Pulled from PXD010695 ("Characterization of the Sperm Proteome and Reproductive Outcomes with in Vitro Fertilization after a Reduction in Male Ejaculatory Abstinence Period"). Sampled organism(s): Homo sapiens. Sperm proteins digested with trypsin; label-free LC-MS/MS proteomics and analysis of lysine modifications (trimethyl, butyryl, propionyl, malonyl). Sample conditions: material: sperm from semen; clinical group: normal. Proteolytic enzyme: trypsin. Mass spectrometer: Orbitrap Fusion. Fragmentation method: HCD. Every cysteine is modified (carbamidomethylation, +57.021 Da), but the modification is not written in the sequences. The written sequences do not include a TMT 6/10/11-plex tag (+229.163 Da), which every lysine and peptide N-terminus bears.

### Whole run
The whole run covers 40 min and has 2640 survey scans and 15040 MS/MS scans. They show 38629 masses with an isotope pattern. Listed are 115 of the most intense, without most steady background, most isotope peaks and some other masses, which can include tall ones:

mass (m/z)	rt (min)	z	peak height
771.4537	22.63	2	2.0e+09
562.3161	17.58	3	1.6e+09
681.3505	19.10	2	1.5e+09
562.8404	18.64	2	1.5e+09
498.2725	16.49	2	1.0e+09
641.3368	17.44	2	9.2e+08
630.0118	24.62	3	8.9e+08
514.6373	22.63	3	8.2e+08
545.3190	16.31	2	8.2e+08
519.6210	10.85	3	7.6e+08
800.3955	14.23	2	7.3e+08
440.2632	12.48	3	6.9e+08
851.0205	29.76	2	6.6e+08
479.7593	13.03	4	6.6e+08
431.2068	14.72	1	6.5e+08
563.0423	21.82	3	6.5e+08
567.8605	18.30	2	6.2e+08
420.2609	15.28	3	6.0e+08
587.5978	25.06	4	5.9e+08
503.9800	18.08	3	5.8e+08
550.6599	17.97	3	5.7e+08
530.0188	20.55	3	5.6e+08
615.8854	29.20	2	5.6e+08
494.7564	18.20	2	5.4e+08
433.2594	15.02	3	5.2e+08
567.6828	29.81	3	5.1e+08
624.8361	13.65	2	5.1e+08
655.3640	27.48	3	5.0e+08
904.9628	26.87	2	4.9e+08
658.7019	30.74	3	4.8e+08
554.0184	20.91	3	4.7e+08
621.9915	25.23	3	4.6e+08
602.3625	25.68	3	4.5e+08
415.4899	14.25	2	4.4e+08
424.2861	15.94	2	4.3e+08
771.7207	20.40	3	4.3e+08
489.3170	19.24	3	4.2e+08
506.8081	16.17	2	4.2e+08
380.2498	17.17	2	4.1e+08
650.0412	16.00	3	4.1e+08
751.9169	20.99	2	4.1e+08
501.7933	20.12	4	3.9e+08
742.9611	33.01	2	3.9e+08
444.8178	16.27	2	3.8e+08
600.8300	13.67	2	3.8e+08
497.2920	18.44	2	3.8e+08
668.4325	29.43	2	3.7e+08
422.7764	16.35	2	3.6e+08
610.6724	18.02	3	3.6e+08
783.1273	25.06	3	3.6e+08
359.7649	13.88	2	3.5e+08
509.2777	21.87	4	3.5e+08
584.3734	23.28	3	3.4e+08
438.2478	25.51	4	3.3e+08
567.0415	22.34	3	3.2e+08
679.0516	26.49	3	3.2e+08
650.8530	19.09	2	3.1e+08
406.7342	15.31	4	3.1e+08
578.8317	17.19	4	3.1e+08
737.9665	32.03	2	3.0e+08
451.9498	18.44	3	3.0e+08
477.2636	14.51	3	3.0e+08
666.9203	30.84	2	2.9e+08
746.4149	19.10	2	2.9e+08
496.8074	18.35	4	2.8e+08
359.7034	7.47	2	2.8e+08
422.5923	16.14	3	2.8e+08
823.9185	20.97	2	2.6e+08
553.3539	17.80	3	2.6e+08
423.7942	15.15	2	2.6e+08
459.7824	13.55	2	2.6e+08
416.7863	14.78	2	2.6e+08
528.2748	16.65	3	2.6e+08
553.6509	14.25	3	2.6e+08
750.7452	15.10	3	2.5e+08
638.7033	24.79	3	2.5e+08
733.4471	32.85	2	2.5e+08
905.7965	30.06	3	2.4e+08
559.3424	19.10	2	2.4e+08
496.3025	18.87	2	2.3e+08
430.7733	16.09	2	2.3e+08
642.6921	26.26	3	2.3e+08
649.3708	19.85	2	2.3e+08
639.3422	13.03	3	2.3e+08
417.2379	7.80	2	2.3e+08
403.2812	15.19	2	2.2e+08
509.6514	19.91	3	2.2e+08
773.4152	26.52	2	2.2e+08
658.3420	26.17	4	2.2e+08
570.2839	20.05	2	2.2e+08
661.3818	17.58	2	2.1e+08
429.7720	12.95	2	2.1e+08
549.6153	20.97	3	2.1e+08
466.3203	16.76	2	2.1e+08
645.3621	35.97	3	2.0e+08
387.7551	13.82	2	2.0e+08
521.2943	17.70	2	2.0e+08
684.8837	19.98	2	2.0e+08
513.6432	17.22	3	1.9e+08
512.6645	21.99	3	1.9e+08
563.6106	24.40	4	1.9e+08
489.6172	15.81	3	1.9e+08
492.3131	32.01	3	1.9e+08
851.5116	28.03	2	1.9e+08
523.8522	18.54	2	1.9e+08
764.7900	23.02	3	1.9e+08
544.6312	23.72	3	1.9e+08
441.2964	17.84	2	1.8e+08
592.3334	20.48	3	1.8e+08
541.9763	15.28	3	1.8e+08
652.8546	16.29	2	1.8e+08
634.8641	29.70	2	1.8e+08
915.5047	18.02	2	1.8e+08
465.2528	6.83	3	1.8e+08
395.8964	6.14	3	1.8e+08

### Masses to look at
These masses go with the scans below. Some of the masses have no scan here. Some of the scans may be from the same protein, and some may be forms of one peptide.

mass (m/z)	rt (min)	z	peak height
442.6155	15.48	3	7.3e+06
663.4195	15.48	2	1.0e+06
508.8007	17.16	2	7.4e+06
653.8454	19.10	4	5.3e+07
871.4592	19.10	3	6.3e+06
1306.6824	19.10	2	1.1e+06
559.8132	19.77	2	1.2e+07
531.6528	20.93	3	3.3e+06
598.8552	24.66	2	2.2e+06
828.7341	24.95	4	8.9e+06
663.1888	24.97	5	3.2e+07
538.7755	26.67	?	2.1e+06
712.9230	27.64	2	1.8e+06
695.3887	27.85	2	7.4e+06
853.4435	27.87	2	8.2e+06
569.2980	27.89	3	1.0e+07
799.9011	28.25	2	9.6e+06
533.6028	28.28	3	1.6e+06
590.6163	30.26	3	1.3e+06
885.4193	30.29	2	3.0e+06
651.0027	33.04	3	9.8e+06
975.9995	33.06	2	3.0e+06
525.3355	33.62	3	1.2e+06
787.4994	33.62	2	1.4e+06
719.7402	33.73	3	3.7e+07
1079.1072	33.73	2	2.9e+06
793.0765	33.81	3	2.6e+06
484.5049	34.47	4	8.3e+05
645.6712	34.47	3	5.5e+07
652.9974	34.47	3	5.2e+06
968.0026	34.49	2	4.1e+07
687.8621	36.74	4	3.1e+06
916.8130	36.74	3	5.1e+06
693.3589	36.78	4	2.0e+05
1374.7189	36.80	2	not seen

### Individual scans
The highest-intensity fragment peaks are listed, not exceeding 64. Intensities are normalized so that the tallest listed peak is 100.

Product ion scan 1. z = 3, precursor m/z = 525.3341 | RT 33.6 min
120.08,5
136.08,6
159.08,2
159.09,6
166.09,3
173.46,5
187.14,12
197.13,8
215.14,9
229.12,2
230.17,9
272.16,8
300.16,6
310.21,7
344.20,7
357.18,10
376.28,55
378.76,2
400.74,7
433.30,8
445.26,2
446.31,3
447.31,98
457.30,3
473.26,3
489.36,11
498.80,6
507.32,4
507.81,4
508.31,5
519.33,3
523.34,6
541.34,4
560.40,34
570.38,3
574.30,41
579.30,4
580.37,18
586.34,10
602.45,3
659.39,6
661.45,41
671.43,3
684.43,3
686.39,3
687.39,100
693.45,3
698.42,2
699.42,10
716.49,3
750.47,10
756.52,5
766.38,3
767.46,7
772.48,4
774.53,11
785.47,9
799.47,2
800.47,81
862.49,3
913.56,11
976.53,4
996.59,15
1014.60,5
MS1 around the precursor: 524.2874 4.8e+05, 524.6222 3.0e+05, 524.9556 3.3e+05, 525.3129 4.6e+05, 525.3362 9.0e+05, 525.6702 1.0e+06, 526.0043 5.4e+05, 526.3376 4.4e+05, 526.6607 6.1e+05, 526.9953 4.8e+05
Likeliest peptide: SAGELLLTLAK, probability 99%
Protein: Protein MROH8 (MROH8, Q9H579)
Fragment assignments:
int LT-CO	187.14
int LT-H2O	197.13
int LT	215.14
tag ion	230.17
int GEL	300.16
y1	376.28
y5-H2O 2+	378.76
b3	445.26
y2	447.31
precursor-H2O 3+	519.33
y3	560.40
b4	574.30
a5	659.39
y4	661.45
b5	687.39
y5-H2O	756.52
a6	772.48
y5	774.53
b6	800.47
b7	913.56
b8-H2O	996.59
b8	1014.60

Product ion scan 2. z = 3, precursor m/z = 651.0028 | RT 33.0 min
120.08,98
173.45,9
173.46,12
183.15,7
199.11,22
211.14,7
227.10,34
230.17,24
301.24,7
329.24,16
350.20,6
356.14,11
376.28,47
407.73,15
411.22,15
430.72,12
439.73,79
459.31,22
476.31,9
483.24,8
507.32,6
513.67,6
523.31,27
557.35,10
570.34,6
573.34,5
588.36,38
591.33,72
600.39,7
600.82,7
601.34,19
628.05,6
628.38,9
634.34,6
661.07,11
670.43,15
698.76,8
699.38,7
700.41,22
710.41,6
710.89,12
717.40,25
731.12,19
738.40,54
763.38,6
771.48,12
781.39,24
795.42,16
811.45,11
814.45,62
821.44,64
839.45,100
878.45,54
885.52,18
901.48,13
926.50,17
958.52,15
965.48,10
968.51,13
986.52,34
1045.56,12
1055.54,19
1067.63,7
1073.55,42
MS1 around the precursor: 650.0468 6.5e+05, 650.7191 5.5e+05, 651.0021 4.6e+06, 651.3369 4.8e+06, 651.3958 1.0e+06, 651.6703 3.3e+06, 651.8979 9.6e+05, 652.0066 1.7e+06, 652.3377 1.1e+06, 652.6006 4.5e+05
Likeliest peptide: VFDFTFSPEEM[Oxidation]K, probability 99%
Protein: Aldo-keto reductase family 1 member A1 (AKR1A1, P14550)
Fragment assignments:
imm(F)	120.08
int PE-CO	199.11
int PE	227.10
tag ion	230.17
a1	301.24
b1	329.24
int PEE	356.14
y1	376.28
y5-CH4SO 2+	407.73
y5-H2O 2+	430.72
y5 2+	439.73
y2-CH4SO	459.31
b2	476.31
y6 2+	483.24
y2	523.31
y3-CH4SO	588.36
b3	591.33
y3-H2O	634.34
a4	710.41
y4-CH4SO	717.40
b4	738.40
y4-H2O	763.38
y4	781.39
a5	811.45
y5-CH4SO	814.45
b5-H2O	821.44
b5	839.45
y5	878.45
y6-CH4SO	901.48
a6	958.52
y6	965.48
b6-H2O	968.51
b6	986.52
a7	1045.56
b7-H2O	1055.54
b7	1073.55

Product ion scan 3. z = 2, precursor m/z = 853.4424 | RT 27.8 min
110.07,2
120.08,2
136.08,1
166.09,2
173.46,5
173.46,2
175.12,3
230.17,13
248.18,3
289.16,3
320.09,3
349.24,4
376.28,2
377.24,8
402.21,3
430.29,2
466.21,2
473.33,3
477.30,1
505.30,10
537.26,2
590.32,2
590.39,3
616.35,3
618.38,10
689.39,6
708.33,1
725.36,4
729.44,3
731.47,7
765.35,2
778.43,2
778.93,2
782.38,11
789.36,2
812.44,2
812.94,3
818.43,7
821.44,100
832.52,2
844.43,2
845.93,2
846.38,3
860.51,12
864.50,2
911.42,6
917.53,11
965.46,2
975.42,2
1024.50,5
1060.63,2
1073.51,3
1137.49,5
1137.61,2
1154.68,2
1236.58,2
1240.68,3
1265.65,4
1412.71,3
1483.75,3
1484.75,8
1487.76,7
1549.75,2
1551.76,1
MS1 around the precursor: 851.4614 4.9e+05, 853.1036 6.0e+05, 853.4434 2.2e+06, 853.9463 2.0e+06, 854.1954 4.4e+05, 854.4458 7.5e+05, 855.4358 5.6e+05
Likeliest peptide: FQLLEGPPESM[Oxidation]GR, probability 99%
Protein: Rab GDP dissociation inhibitor alpha (GDI1, P31150)
Fragment assignments:
imm(F)	120.08
y1	175.12
tag ion	230.17
a1	349.24
b1	377.24
y4-CH4SO	402.21
y4	466.21
a2	477.30
b2	505.30
a3	590.39
b3	618.38
y7-CH4SO	725.36
b4	731.47
y8-CH4SO	782.38
y7	789.36
precursor-CH4SO 2+	821.44
precursor-H2O 2+	844.43
y8	846.38
b5	860.51
y9-CH4SO	911.42
b6	917.53
y9	975.42
y10-CH4SO	1024.50
b9	1240.68
y12-CH4SO	1265.65

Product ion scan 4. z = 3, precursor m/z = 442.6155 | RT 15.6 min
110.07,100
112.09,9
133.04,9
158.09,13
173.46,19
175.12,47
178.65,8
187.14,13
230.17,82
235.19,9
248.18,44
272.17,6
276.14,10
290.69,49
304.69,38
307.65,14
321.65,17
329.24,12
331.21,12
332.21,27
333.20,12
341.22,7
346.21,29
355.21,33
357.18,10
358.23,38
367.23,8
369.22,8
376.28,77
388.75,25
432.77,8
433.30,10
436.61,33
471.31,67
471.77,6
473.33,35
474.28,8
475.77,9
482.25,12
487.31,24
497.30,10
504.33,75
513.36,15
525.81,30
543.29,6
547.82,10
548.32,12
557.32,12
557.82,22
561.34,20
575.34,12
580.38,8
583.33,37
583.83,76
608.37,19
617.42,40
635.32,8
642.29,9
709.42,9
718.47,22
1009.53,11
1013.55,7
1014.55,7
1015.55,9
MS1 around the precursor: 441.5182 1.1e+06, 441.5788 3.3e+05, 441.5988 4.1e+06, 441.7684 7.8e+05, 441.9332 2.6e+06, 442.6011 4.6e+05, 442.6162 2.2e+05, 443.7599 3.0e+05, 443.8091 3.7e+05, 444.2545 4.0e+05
Likeliest peptide: QLHTLQK, probability 99%
Protein: Serine/threonine-protein kinase TAO3 (TAOK3, Q9H2K8)
Fragment assignments:
imm(H)	110.07
tag ion	230.17
b3 2+	304.69
b4-H2O 2+	346.21
b4 2+	355.21
b1	358.23
y1	376.28
precursor-H2O 3+	436.61
b2	471.31
y2-NH3	487.31
y2	504.33
a3	580.38
b3	608.37
y3	617.42
b4	709.42
y4	718.47

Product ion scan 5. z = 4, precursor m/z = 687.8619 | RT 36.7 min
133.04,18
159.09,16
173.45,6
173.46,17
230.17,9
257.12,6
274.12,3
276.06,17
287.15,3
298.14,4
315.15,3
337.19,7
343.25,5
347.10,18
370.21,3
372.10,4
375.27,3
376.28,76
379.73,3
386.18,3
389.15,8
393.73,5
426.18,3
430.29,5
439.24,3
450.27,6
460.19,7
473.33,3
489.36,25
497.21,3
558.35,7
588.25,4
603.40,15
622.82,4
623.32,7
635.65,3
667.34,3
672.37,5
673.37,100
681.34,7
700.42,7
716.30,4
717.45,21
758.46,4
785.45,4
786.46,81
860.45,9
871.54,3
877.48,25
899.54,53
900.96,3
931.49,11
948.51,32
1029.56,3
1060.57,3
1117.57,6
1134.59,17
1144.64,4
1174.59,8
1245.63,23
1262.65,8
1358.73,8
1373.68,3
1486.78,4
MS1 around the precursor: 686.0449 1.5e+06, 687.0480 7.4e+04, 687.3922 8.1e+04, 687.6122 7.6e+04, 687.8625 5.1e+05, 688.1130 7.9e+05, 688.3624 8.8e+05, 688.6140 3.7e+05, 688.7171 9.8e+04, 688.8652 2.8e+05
Likeliest peptide: LSQDILCDALQQWACNNIK, probability 99%
Protein: Small membrane A-kinase anchor protein (C2orf88, Q9BSF0)
Fragment assignments:
imm(C(cam))	133.04
imm(W)	159.09
tag ion	230.17
int QQ	257.12
int LC	274.12
int CD	276.06
int QW-CO	287.15
int QW	315.15
b1	343.25
int CDA	347.10
int LQQ	370.21
y1	376.28
int QWA	386.18
int LCD	389.15
b2	430.29
y5 2+	439.24
int LCDA	460.19
y2	489.36
b3	558.35
y3	603.40
b4	673.37
y4-NH3	700.42
y4	717.45
a5	758.46
b5	786.46
y5-NH3	860.45
a6	871.54
y5	877.48
b6	899.54
y6-NH3	931.49
y6	948.51
y7-NH3	1117.57
y7	1134.59
b8	1174.59
b9	1245.63
y8	1262.65
b10	1358.73
y9-NH3	1373.68
b11	1486.78

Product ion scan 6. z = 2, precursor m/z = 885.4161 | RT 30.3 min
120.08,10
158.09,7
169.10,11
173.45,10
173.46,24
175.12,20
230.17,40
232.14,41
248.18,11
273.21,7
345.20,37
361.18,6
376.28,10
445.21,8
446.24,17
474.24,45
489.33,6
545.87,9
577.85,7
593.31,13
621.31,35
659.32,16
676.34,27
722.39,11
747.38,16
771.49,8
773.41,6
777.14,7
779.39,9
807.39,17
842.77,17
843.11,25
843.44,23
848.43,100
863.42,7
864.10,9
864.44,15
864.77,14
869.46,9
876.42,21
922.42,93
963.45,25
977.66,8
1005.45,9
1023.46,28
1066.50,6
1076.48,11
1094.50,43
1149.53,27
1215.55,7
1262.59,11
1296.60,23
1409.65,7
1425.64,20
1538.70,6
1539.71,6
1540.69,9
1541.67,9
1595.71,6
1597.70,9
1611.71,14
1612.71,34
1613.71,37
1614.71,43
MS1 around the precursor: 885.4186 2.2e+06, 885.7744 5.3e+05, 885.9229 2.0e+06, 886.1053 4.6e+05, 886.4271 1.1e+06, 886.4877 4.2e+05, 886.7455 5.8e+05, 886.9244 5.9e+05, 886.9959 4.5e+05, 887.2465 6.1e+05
Likeliest peptide: DEFWDTAPAFEGR, probability 90%
Protein: Ubiquitin domain-containing protein 1 (UBTD1, Q9HAC8) (or a close relative)
Fragment assignments:
imm(F)	120.08
y1-NH3	158.09
int AP	169.10
y1	175.12
tag ion	230.17
y2	232.14
b1	345.20
y3	361.18
int PAFE	445.21
a2	446.24
b2	474.24
a3	593.31
b3	621.31
y6-NH3	659.32
y6	676.34
y7	747.38
a4	779.39
b4	807.39
y8	848.43
precursor-H2O 2+	876.42
b5	922.42
y9	963.45
b6-H2O	1005.45
b6	1023.46
a7	1066.50
b7-H2O	1076.48
b7	1094.50
y10	1149.53
b9	1262.59
y11	1296.60
b10	1409.65
y12	1425.64
b11	1538.70
b11 iso1	1539.71

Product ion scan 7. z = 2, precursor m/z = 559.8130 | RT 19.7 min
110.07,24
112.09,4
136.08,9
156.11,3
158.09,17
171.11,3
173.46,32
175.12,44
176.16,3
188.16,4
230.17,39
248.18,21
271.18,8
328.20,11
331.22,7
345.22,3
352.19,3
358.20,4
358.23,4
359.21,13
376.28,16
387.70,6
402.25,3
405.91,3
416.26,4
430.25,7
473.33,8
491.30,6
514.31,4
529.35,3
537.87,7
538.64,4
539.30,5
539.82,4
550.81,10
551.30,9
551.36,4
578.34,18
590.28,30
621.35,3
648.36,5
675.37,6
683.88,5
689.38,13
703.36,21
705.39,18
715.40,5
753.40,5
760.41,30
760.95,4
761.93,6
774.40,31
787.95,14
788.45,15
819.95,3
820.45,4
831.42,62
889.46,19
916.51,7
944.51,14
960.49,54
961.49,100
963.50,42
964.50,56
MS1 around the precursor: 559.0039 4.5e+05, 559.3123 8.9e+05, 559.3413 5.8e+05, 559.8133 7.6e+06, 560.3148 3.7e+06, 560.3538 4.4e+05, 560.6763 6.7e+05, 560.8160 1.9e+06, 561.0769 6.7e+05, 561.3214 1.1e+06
Likeliest peptide: EACLAGLR, probability 99%
Protein: Geranylgeranyl transferase type-1 subunit beta (PGGT1B, P53609)
Fragment assignments:
imm(R-NH3)	112.09
y1-NH3	158.09
y1	175.12
tag ion	230.17
y2-NH3	271.18
y3-NH3	328.20
a1	331.22
y3	345.22
b1	359.21
a2	402.25
y4	416.26
b2	430.25
y5	529.35
precursor-H2O 2+	550.81
precursor-NH3 2+	551.30
b3	590.28
a4	675.37
y6	689.38
b4	703.36
y7	760.41
b5	774.40
b6	831.42
a7	916.51
b7	944.51

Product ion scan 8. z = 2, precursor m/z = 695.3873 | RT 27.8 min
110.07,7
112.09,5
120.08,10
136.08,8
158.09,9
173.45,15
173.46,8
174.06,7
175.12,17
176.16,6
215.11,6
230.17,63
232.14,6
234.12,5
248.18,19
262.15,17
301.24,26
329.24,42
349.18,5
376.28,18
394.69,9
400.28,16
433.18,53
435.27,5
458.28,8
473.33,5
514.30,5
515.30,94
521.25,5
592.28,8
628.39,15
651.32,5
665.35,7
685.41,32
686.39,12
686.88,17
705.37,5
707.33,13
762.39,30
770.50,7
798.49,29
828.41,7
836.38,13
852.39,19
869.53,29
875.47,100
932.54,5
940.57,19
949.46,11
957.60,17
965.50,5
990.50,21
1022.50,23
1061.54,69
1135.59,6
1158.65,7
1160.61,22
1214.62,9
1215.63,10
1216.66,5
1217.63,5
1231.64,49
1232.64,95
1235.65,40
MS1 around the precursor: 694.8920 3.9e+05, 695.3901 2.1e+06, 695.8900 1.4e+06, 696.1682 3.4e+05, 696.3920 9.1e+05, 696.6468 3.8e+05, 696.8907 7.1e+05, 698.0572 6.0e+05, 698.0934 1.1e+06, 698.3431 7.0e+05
Likeliest peptide: unidentified

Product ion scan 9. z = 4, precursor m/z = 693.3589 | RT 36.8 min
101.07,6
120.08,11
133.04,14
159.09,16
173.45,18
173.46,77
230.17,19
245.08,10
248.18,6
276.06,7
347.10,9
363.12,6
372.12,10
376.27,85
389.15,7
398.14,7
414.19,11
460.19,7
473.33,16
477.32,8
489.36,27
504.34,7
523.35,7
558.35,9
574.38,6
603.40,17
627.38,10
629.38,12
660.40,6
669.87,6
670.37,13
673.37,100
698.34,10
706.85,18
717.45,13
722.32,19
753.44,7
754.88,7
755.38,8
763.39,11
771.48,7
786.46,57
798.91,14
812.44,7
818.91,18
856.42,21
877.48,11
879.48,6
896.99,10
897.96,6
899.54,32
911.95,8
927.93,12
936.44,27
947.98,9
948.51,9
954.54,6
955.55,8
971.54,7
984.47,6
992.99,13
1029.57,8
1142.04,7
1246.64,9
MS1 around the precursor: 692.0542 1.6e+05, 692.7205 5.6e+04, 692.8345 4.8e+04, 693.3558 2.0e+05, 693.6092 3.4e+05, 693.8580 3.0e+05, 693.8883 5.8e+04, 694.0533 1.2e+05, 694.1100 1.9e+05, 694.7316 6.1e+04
Likeliest peptide: not identified

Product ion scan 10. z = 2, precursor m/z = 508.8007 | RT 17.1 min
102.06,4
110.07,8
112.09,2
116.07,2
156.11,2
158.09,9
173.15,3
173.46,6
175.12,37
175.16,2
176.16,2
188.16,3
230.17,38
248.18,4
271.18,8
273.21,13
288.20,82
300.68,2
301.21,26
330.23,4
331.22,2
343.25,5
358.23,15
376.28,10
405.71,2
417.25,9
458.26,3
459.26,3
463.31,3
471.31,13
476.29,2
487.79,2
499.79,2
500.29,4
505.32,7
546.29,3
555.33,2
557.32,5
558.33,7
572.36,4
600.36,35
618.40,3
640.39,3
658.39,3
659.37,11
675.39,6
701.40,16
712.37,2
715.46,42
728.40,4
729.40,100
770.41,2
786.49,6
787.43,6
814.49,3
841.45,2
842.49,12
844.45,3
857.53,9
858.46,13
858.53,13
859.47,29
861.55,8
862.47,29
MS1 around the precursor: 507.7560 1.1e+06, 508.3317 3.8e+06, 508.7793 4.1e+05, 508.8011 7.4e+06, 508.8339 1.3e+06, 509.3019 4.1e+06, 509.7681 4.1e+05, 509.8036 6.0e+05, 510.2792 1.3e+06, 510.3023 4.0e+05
Likeliest peptide: AGIEELR, probability 60%; else AGIELER, probability 5%; else AGLELER, probability 5%
Fragment assignments (top candidate):
imm(E)	102.06
imm(R-NH3)	112.09
y1-NH3	158.09
y1	175.12
tag ion	230.17
y2-NH3	271.18
a1	273.21
y2	288.20
b1	301.21
a2	330.23
b2	358.23
y3	417.25
b3	471.31
precursor-H2O 2+	499.79
precursor-NH3 2+	500.29
y4	546.29
a4	572.36
b4	600.36
y5	659.37
a5	701.40
b5	729.40
a6	814.49
b6	842.49

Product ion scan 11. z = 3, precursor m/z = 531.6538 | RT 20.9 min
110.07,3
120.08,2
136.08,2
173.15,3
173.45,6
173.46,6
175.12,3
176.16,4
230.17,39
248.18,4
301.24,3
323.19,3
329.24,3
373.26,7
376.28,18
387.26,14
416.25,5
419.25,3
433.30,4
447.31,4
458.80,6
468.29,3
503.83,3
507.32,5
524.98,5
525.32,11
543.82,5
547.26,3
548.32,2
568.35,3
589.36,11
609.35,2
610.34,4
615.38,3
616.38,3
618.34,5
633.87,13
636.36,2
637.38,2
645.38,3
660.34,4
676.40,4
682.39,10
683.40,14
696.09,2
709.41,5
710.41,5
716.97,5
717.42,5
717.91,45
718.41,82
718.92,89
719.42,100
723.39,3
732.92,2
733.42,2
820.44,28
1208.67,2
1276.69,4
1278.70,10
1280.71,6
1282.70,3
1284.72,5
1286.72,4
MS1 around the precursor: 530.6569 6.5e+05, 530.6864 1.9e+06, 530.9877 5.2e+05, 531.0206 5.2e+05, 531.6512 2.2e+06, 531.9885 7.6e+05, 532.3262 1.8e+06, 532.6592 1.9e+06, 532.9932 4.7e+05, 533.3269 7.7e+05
Likeliest peptide: WKPSEMK, probability 90%
Protein: Ubiquitin carboxyl-terminal hydrolase 47 (USP47, Q96K76)
Fragment assignments:
tag ion	230.17
y1	376.28
b2 2+	387.26
b1	416.25
y2	507.32
b5 2+	543.82
y6 2+	589.36
b6 2+	609.35
y3-H2O	618.34
y3	636.36
y4	723.39
y5	820.44

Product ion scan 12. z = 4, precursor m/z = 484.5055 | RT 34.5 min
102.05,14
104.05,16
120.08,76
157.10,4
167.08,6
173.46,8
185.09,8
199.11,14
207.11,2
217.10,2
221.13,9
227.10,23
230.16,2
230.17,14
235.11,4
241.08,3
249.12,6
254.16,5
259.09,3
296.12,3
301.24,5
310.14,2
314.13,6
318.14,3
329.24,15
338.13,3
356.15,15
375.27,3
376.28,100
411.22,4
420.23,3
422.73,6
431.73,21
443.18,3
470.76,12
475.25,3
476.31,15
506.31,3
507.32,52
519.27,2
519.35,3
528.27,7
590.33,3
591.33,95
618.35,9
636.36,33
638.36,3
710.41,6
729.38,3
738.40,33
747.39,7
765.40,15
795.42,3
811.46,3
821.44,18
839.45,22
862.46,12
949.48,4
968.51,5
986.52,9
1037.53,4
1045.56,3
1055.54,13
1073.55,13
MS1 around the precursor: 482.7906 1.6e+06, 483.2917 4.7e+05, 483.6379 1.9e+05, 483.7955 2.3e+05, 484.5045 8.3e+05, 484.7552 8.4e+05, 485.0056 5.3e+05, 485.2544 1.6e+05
Compared with scan 2, the neutral mass is about 15.99 Da lighter. The peaks in common include that scan's b1, b2, b3, b4, b5, b6, b7 and y1. Moved by the same mass, divided by the ion's charge: scan 2's y2 to 507.32, y4 to 765.40, y5 to 862.46, y5 2+ to 431.73, y6 to 949.48.
Likeliest peptide: VFDFTFSPEEMK, probability 99%
Protein: Aldo-keto reductase family 1 member A1 (AKR1A1, P14550)
Fragment assignments:
imm(E)	102.05
imm(M)	104.05
imm(F)	120.08
int SP-CO	157.10
int SP-H2O	167.08
int SP	185.09
int PE-CO	199.11
int FS-CO	207.11
int FS-H2O	217.10
int FT-CO	221.13
int PE	227.10
tag ion	230.17
int FS	235.11
int EE-H2O	241.08
int FT	249.12
y2 2+	254.16
int EE	259.09
int SPE-H2O	296.12
a1	301.24
int SPE	314.13
b1	329.24
int PEE-H2O	338.13
int PEE	356.15
y1	376.28
y5-H2O 2+	422.73
y5 2+	431.73
int SPEE	443.18
y6 2+	475.25
b2	476.31
y2	507.32
b3	591.33
y3-H2O	618.35
y3	636.36
a4	710.41
b4	738.40
y4-H2O	747.39
y4	765.40
a5	811.46
b5-H2O	821.44
b5	839.45
y5	862.46
y6	949.48
b6-H2O	968.51
b6	986.52
a7	1045.56
b7-H2O	1055.54
b7	1073.55

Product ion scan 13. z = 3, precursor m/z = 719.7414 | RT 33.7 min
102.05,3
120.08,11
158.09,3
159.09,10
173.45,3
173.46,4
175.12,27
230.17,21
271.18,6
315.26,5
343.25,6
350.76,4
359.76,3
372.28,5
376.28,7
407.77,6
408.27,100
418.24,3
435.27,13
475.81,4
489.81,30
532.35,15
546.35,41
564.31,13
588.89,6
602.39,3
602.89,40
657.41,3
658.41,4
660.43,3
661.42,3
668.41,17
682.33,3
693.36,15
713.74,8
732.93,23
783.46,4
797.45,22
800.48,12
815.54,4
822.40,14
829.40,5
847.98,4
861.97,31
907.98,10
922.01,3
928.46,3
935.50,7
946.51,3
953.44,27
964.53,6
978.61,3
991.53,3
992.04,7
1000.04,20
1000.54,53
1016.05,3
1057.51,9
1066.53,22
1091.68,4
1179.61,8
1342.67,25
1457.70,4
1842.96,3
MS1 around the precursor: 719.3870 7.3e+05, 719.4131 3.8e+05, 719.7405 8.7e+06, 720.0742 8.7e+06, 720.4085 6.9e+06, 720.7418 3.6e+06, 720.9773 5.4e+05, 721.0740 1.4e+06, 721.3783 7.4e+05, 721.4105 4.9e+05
Likeliest peptide: IKDYLLMEEEFIR, probability 99%
Protein: 26S proteasome regulatory subunit 4 (PSMC1, P62191)
Fragment assignments:
imm(E)	102.05
imm(F)	120.08
y1-NH3	158.09
y1	175.12
tag ion	230.17
y2-NH3	271.18
a1	315.26
b1	343.25
b2 2+	350.76
b3 2+	408.27
y3-NH3	418.24
y3	435.27
b4 2+	489.81
b5 2+	546.35
y4	564.31
b6 2+	602.89
b7 2+	668.41
y5	693.36
precursor-H2O 3+	713.74
b8 2+	732.93
b9 2+	797.45
b3	815.54
y6	822.40
b10 2+	861.97
y12 2+	907.98
b11 2+	935.50
y7	953.44
b4	978.61
y8	1066.53
b5	1091.68
y9	1179.61
y10	1342.67
y11	1457.70

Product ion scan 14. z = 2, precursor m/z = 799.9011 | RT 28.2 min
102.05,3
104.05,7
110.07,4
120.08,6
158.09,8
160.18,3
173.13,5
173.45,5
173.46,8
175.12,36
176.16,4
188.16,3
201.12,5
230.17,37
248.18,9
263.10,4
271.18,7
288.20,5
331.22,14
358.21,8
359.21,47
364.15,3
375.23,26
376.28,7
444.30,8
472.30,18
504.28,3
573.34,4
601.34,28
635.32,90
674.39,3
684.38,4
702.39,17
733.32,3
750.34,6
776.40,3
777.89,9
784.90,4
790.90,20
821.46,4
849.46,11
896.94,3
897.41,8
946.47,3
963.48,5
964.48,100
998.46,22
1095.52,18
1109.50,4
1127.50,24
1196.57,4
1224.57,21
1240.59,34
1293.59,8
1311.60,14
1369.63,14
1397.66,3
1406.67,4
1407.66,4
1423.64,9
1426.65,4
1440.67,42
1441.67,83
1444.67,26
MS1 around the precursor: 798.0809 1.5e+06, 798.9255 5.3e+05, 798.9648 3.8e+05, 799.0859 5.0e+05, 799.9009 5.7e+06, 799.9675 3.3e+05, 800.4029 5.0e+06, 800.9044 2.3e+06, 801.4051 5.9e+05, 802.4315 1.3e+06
Likeliest peptide: EIETFDMESLR, probability 99%
Protein: Serine/threonine-protein kinase TAO3 (TAOK3, Q9H2K8)
Fragment assignments:
imm(E)	102.05
imm(M)	104.05
imm(F)	120.08
y1-NH3	158.09
int SL-CO	173.13
y1	175.12
int SL	201.12
tag ion	230.17
int FD	263.10
y2-NH3	271.18
y2	288.20
a1	331.22
y3-NH3	358.21
b1	359.21
int TFD	364.15
y3	375.23
a2	444.30
b2	472.30
y4	504.28
a3	573.34
b3	601.34
y5	635.32
a4	674.39
b4-H2O	684.38
b4	702.39
y6-NH3	733.32
y6	750.34
precursor-H2O 2+	790.90
a5	821.46
b5	849.46
y7	897.41
b6-H2O	946.47
b6	964.48
y8	998.46
b7	1095.52
y9-H2O	1109.50
y9	1127.50
a8	1196.57
b8	1224.57
y10	1240.59
b9-H2O	1293.59
b9	1311.60
b10-H2O	1406.67
b10-H2O iso1	1407.66

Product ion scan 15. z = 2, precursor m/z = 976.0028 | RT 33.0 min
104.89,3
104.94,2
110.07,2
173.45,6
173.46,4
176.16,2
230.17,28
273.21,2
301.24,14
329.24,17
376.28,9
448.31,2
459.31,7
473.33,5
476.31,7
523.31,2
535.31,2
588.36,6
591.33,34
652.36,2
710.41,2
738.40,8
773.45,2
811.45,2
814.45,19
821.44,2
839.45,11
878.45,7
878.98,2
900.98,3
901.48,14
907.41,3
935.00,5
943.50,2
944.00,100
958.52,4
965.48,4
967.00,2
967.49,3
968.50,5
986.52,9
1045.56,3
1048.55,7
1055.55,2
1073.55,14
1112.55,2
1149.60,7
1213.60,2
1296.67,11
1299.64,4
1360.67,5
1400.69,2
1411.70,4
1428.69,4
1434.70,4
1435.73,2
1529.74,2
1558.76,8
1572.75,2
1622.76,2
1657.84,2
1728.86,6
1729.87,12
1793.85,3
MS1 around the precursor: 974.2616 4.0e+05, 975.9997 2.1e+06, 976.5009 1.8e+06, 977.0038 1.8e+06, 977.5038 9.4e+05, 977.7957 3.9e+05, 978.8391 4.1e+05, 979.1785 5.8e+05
Same neutral mass as scan 2, at another charge and at about the same time. Recurring here: that scan's b4, b5, b6, b7, y1, y2, y5 and y6.
Likeliest peptide: VFDFTFSPEEM[Oxidation]K, probability 99%
Protein: Aldo-keto reductase family 1 member A1 (AKR1A1, P14550)
Fragment assignments:
tag ion	230.17
a1	301.24
b1	329.24
y1	376.28
a2	448.31
y2-CH4SO	459.31
b2	476.31
y2	523.31
y3-CH4SO	588.36
b3	591.33
y3	652.36
a4	710.41
b4	738.40
a5	811.45
y5-CH4SO	814.45
b5-H2O	821.44
b5	839.45
y5	878.45
y6-CH4SO	901.48
precursor-CH4SO 2+	944.00
a6	958.52
y6	965.48
precursor-H2O 2+	967.00
precursor-NH3 2+	967.49
b6	986.52
a7	1045.56
y7-CH4SO	1048.55
b7-H2O	1055.55
b7	1073.55
y7	1112.55
y8-CH4SO	1149.60
y8	1213.60
y9-CH4SO	1296.67
b9	1299.64
y9	1360.67
a10	1400.69
y10-CH4SO	1411.70
b10	1428.69
y11-CH4SO	1558.76
y11	1622.76

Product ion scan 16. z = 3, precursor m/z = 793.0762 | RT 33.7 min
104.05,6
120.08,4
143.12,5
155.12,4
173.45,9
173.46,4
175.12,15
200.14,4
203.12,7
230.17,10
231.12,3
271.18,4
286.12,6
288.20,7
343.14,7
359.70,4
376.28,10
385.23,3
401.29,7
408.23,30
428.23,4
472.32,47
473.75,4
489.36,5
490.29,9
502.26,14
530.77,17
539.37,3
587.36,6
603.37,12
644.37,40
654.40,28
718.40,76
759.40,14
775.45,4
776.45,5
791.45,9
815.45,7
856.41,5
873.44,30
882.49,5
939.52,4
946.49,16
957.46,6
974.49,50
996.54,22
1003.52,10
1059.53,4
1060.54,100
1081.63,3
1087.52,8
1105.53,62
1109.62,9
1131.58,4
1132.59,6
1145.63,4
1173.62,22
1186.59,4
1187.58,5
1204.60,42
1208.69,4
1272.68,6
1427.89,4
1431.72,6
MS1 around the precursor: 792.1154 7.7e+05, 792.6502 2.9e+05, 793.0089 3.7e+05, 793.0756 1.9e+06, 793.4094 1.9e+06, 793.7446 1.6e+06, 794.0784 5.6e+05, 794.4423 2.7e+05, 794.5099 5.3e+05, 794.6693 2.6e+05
Likeliest peptide: M[Oxidation]LLDPMGGIVMTNDGN[Deamidated]AILR, probability 99%
Protein: T-complex protein 1 subunit gamma (CCT3, P49368)
Fragment assignments:
imm(M)	104.05
y1	175.12
int VM-CO	203.12
tag ion	230.17
int VM	231.12
y2-NH3	271.18
int PMG	286.12
y2	288.20
int PMGG	343.14
y3	401.29
y4	472.32
b2	490.29
b3-CH4SO	539.37
y5	587.36
b3	603.37
y6	644.37
b4-CH4SO	654.40
b4	718.40
y7	759.40
b5	815.45
y8-NH3	856.41
y8	873.44
b6-CH4SO	882.49
b6	946.49
y9-NH3	957.46
y9	974.49
b8-CH4SO	996.54
b7	1003.52
b8	1060.54
y10-H2O	1087.52
y10	1105.53
b9-CH4SO	1109.62
a9	1145.63
b9	1173.62
y11-H2O	1186.59
y11-NH3	1187.58
y11	1204.60
b10-CH4SO	1208.69
b10	1272.68
y14	1431.72

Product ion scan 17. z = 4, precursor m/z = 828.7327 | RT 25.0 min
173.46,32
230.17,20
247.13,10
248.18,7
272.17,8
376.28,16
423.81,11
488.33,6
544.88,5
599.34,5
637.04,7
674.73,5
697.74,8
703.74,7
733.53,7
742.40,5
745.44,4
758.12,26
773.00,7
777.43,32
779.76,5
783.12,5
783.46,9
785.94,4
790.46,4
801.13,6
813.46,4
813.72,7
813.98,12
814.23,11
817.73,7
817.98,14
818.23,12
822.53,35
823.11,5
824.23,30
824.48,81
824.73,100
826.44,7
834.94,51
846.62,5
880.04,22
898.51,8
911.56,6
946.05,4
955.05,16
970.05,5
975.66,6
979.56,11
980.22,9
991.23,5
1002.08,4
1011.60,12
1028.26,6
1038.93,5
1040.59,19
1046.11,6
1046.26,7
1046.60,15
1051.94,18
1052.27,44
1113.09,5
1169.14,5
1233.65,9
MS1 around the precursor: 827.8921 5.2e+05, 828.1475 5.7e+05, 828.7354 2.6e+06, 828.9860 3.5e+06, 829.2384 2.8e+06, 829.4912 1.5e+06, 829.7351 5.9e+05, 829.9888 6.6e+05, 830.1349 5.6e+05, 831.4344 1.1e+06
Likeliest peptide: IVSRPEELREDDVGTGAGLLEIKK, probability 90%
Protein: T-complex protein 1 subunit gamma (CCT3, P49368)
Fragment assignments:
tag ion	230.17
y1	376.28
y3 2+	423.81
y4 2+	488.33
y5 2+	544.88
y2	733.53
y17 3+	758.12
y11 2+	773.00
b11 2+	777.43
b20 3+	779.76
y18 3+	801.13
y12 2+	822.53
precursor-H2O 4+	824.23
precursor-NH3 4+	824.48
precursor-NH3 4+ iso1	824.73
b12-NH3 2+	826.44
b12 2+	834.94
y3	846.62
y13 2+	880.04
b6	911.56
y4	975.66
b23 3+	979.56
y15 2+	1002.08
b7	1040.59
b20 2+	1169.14
b21 2+	1233.65

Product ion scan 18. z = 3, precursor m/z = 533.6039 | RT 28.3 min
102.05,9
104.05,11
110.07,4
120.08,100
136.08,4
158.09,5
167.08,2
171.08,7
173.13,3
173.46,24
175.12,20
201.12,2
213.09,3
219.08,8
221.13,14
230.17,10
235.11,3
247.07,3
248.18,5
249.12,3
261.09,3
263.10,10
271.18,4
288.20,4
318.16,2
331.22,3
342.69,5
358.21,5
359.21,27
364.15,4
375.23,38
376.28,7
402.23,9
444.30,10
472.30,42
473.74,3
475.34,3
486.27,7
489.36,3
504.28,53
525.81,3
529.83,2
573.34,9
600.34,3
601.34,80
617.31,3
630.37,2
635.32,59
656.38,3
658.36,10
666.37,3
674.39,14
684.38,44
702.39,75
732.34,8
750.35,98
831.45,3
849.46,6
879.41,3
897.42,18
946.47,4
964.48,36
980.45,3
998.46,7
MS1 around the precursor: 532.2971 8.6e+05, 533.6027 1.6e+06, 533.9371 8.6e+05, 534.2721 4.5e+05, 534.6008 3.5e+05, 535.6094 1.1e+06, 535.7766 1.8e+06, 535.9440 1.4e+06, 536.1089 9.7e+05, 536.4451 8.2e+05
Same neutral mass as scan 14, in a different charge state and at about the same time. Recurring here: scan 14's y1, y2, y3, y4, y5, y6, y7 and y8.
Likeliest peptide: EIETFDMESLR, probability 99%
Protein: Serine/threonine-protein kinase TAO3 (TAOK3, Q9H2K8)
Fragment assignments:
imm(E)	102.05
imm(M)	104.05
imm(F)	120.08
y1-NH3	158.09
int SL-CO	173.13
y1	175.12
int SL	201.12
int DM-CO	219.08
int TF-CO	221.13
tag ion	230.17
int FD-CO	235.11
int DM	247.07
int TF	249.12
int ME	261.09
int FD	263.10
y2-NH3	271.18
y2	288.20
y5 2+	318.16
a1	331.22
y3-NH3	358.21
b1	359.21
int TFD	364.15
y3	375.23
a2	444.30
b2	472.30
y4-H2O	486.27
y4	504.28
a3	573.34
b3	601.34
y5-H2O	617.31
y5	635.32
a4	674.39
b4-H2O	684.38
b4	702.39
y6-H2O	732.34
y6	750.35
b5-H2O	831.45
b5	849.46
y7-H2O	879.41
y7	897.42
b6-H2O	946.47
b6	964.48
y8-H2O	980.45
y8	998.46

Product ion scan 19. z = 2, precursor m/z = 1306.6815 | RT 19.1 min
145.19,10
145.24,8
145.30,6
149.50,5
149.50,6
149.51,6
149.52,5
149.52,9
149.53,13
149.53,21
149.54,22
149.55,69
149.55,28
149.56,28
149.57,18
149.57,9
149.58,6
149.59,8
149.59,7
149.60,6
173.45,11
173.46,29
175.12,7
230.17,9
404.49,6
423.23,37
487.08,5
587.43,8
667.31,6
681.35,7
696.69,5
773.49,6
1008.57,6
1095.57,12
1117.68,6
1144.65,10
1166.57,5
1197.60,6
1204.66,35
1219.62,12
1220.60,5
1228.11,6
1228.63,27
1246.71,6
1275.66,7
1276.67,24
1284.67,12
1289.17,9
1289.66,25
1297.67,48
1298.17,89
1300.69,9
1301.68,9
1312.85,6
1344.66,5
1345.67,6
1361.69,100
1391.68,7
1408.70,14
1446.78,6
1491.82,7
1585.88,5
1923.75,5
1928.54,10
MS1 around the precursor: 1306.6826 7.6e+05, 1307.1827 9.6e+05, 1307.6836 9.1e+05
Likeliest peptide: KGESQTDIEITREEDFTR, probability 90%
Protein: T-complex protein 1 subunit gamma (CCT3, P49368)
Fragment assignments:
y1	175.12
tag ion	230.17
y3	423.23
b1	587.43
y5	667.31
b3	773.49
b15 2+	1095.57
y9	1166.57
b7	1204.66
b17 2+	1219.62
precursor-H2O 2+	1297.67
precursor-NH3 2+	1298.17
y11-NH3	1391.68
y11	1408.70
b9	1446.78

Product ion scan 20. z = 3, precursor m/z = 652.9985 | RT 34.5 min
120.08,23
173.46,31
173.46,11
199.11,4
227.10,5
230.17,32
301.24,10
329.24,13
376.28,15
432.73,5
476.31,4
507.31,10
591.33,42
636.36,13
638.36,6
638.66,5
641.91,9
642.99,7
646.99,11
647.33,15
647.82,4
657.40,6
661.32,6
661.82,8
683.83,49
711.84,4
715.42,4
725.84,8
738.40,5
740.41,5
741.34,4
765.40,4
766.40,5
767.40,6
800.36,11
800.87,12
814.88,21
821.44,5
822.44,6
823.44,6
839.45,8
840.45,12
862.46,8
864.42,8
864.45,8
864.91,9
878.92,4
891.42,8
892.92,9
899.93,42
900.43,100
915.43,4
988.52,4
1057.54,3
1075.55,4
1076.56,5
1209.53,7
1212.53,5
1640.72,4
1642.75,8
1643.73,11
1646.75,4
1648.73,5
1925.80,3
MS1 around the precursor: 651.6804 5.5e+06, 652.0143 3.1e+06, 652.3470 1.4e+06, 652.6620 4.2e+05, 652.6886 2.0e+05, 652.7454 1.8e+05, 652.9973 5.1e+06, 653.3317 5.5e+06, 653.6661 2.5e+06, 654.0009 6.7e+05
Likeliest peptide: not identified

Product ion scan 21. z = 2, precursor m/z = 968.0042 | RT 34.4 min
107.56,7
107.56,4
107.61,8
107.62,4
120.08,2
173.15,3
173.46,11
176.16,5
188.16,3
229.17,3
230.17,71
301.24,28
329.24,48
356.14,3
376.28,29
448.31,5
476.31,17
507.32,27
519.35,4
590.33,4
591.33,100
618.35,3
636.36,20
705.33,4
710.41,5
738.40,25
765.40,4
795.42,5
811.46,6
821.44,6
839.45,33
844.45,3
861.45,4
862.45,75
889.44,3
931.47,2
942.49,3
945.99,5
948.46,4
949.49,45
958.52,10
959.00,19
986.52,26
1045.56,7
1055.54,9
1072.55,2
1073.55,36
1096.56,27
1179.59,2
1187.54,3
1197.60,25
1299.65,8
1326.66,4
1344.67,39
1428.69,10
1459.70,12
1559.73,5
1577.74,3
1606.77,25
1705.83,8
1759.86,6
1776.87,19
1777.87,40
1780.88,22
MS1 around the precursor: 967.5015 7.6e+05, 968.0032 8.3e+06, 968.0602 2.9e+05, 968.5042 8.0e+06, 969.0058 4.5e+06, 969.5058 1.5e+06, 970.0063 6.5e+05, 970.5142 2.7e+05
The same neutral mass as scan 12, in a different charge state and at about the same time. The peaks in common include that scan's b6, b7, y1, y2, y3, y4, y5 and y6.
Likeliest peptide: VFDFTFSPEEMK, probability 99%
Protein: Aldo-keto reductase family 1 member A1 (AKR1A1, P14550)
Fragment assignments:
imm(F)	120.08
tag ion	230.17
a1	301.24
b1	329.24
int PEE	356.14
y1	376.28
a2	448.31
b2	476.31
y2	507.32
b3	591.33
y3-H2O	618.35
y3	636.36
a4	710.41
b4	738.40
y4	765.40
a5	811.46
b5-H2O	821.44
b5	839.45
y5-H2O	844.45
y5	862.45
y6-H2O	931.47
y6	949.49
a6	958.52
precursor-H2O 2+	959.00
b6	986.52
a7	1045.56
b7-H2O	1055.54
b7	1073.55
y7	1096.56
y8-H2O	1179.59
y8	1197.60
b9	1299.65
y9-H2O	1326.66
y9	1344.67
b10	1428.69
y10	1459.70
b11	1559.73
y11	1606.77

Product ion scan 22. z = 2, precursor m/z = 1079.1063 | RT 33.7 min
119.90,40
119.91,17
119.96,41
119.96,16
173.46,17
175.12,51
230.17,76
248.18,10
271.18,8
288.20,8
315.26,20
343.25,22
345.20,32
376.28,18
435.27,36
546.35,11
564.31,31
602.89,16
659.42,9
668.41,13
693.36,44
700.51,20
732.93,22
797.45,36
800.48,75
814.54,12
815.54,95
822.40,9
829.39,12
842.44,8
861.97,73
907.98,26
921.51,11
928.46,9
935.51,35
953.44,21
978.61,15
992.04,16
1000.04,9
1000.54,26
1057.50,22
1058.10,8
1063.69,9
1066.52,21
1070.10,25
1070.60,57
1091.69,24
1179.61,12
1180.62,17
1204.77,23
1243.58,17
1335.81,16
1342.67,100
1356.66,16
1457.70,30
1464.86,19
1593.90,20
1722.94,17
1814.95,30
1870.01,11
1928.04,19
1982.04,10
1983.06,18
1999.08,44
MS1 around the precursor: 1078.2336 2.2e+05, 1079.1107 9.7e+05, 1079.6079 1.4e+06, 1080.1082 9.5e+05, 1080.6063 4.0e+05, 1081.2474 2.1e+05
The same neutral mass as scan 13, at another charge and at about the same time. Recurring here: scan 13's y5, y6, y7, y8, y9, y10, y11 and y12 2+.
Likeliest peptide: IKDYLLMEEEFIR, probability 99%
Protein: 26S proteasome regulatory subunit 4 (PSMC1, P62191)
Fragment assignments:
y1	175.12
tag ion	230.17
y2-NH3	271.18
y2	288.20
a1	315.26
b1	343.25
y3	435.27
y4	564.31
b6 2+	602.89
b7 2+	668.41
y5	693.36
b2	700.51
b8 2+	732.93
b9 2+	797.45
b3	815.54
y6	822.40
b10 2+	861.97
y12 2+	907.98
b11 2+	935.51
y7	953.44
b4	978.61
a5	1063.69
y8	1066.52
precursor-H2O 2+	1070.10
precursor-NH3 2+	1070.60
b5	1091.69
y9	1179.61
b6	1204.77
b7	1335.81
y10	1342.67
y11	1457.70
b8	1464.86
b9	1593.90
b10	1722.94
y12	1814.95
b11	1870.01

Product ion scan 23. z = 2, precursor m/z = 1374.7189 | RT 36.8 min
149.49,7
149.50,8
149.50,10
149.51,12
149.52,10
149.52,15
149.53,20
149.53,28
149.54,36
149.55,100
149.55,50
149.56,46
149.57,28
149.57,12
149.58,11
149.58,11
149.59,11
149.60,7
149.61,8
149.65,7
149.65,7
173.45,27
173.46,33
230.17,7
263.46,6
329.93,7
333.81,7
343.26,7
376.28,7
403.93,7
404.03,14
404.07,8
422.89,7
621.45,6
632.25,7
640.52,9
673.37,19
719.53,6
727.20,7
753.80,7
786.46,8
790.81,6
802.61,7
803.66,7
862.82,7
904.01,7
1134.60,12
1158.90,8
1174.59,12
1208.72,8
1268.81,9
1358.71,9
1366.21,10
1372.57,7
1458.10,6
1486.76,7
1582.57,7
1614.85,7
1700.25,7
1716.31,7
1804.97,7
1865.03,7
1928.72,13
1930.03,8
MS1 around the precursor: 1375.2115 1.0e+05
The same neutral mass as scan 5, at another charge and at about the same time. Recurring here: that scan's b1, b4, b5, b8, b10, b11, y1 and y7.
Likeliest peptide: LSQDILCDALQQWACNNIK, probability 90%
Protein: Small membrane A-kinase anchor protein (C2orf88, Q9BSF0)
Fragment assignments:
tag ion	230.17
b1	343.26
y1	376.28
b4	673.37
b5	786.46
y7	1134.60
b8	1174.59
b10	1358.71
precursor-NH3 2+	1366.21
b11	1486.76
b12	1614.85

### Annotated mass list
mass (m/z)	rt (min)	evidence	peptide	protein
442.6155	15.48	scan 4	QLHTLQK	TAOK3
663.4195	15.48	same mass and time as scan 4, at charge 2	QLHTLQK	TAOK3
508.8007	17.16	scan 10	AGIEELR (uncertain)	-
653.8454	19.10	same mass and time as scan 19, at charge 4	KGESQTDIEITREEDFTR	CCT3
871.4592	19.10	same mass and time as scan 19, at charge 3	KGESQTDIEITREEDFTR	CCT3
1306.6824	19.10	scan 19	KGESQTDIEITREEDFTR	CCT3
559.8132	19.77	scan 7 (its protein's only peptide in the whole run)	EACLAGLR	PGGT1B (rests on one peptide)
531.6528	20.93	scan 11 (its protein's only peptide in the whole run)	WKPSEMK	USP47 (rests on one peptide)
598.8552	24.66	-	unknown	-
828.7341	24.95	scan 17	IVSRPEELREDDVGTGAGLLEIKK	CCT3
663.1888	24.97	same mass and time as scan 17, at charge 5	IVSRPEELREDDVGTGAGLLEIKK	CCT3
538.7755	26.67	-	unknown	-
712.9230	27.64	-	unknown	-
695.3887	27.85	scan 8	unknown	-
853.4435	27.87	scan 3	FQLLEGPPESM[Oxidation]GR	GDI1
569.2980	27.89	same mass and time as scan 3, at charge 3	FQLLEGPPESM[Oxidation]GR	GDI1
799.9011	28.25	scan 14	EIETFDMESLR	TAOK3
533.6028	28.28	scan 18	EIETFDMESLR	TAOK3
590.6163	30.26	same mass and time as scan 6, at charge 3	DEFWDTAPAFEGR	UBTD1 (or a close relative)
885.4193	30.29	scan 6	DEFWDTAPAFEGR	UBTD1 (or a close relative)
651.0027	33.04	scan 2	VFDFTFSPEEM[Oxidation]K	AKR1A1
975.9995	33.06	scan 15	VFDFTFSPEEM[Oxidation]K	AKR1A1
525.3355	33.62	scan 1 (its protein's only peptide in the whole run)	SAGELLLTLAK	MROH8 (rests on one peptide)
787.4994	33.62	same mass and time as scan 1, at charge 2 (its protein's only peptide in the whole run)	SAGELLLTLAK	MROH8 (rests on one peptide)
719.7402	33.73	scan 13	IKDYLLMEEEFIR	PSMC1
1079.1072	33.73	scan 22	IKDYLLMEEEFIR	PSMC1
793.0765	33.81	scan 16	M[Oxidation]LLDPMGGIVMTNDGN[Deamidated]AILR	CCT3
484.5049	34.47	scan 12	VFDFTFSPEEMK	AKR1A1
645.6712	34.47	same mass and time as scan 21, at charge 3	VFDFTFSPEEMK	AKR1A1
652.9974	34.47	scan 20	unknown	-
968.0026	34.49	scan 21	VFDFTFSPEEMK	AKR1A1
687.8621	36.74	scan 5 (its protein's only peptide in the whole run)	LSQDILCDALQQWACNNIK	C2orf88 (rests on one peptide)
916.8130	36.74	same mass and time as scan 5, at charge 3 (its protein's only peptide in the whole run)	LSQDILCDALQQWACNNIK	C2orf88 (rests on one peptide)
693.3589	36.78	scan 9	unknown	-
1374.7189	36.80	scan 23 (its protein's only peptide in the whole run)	LSQDILCDALQQWACNNIK	C2orf88 (rests on one peptide)

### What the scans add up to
- Scans 4, 14 and 18: 2 peptides of Serine/threonine-protein kinase TAO3 (TAOK3, Q9H2K8). These scans cover residues 663-669 and 871-881 of its 898 residues.
- Scans 16, 17 and 19: 3 peptides of T-complex protein 1 subunit gamma (CCT3, P49368). These scans cover residues 49-68, 249-266 and 331-354 of its 545 residues.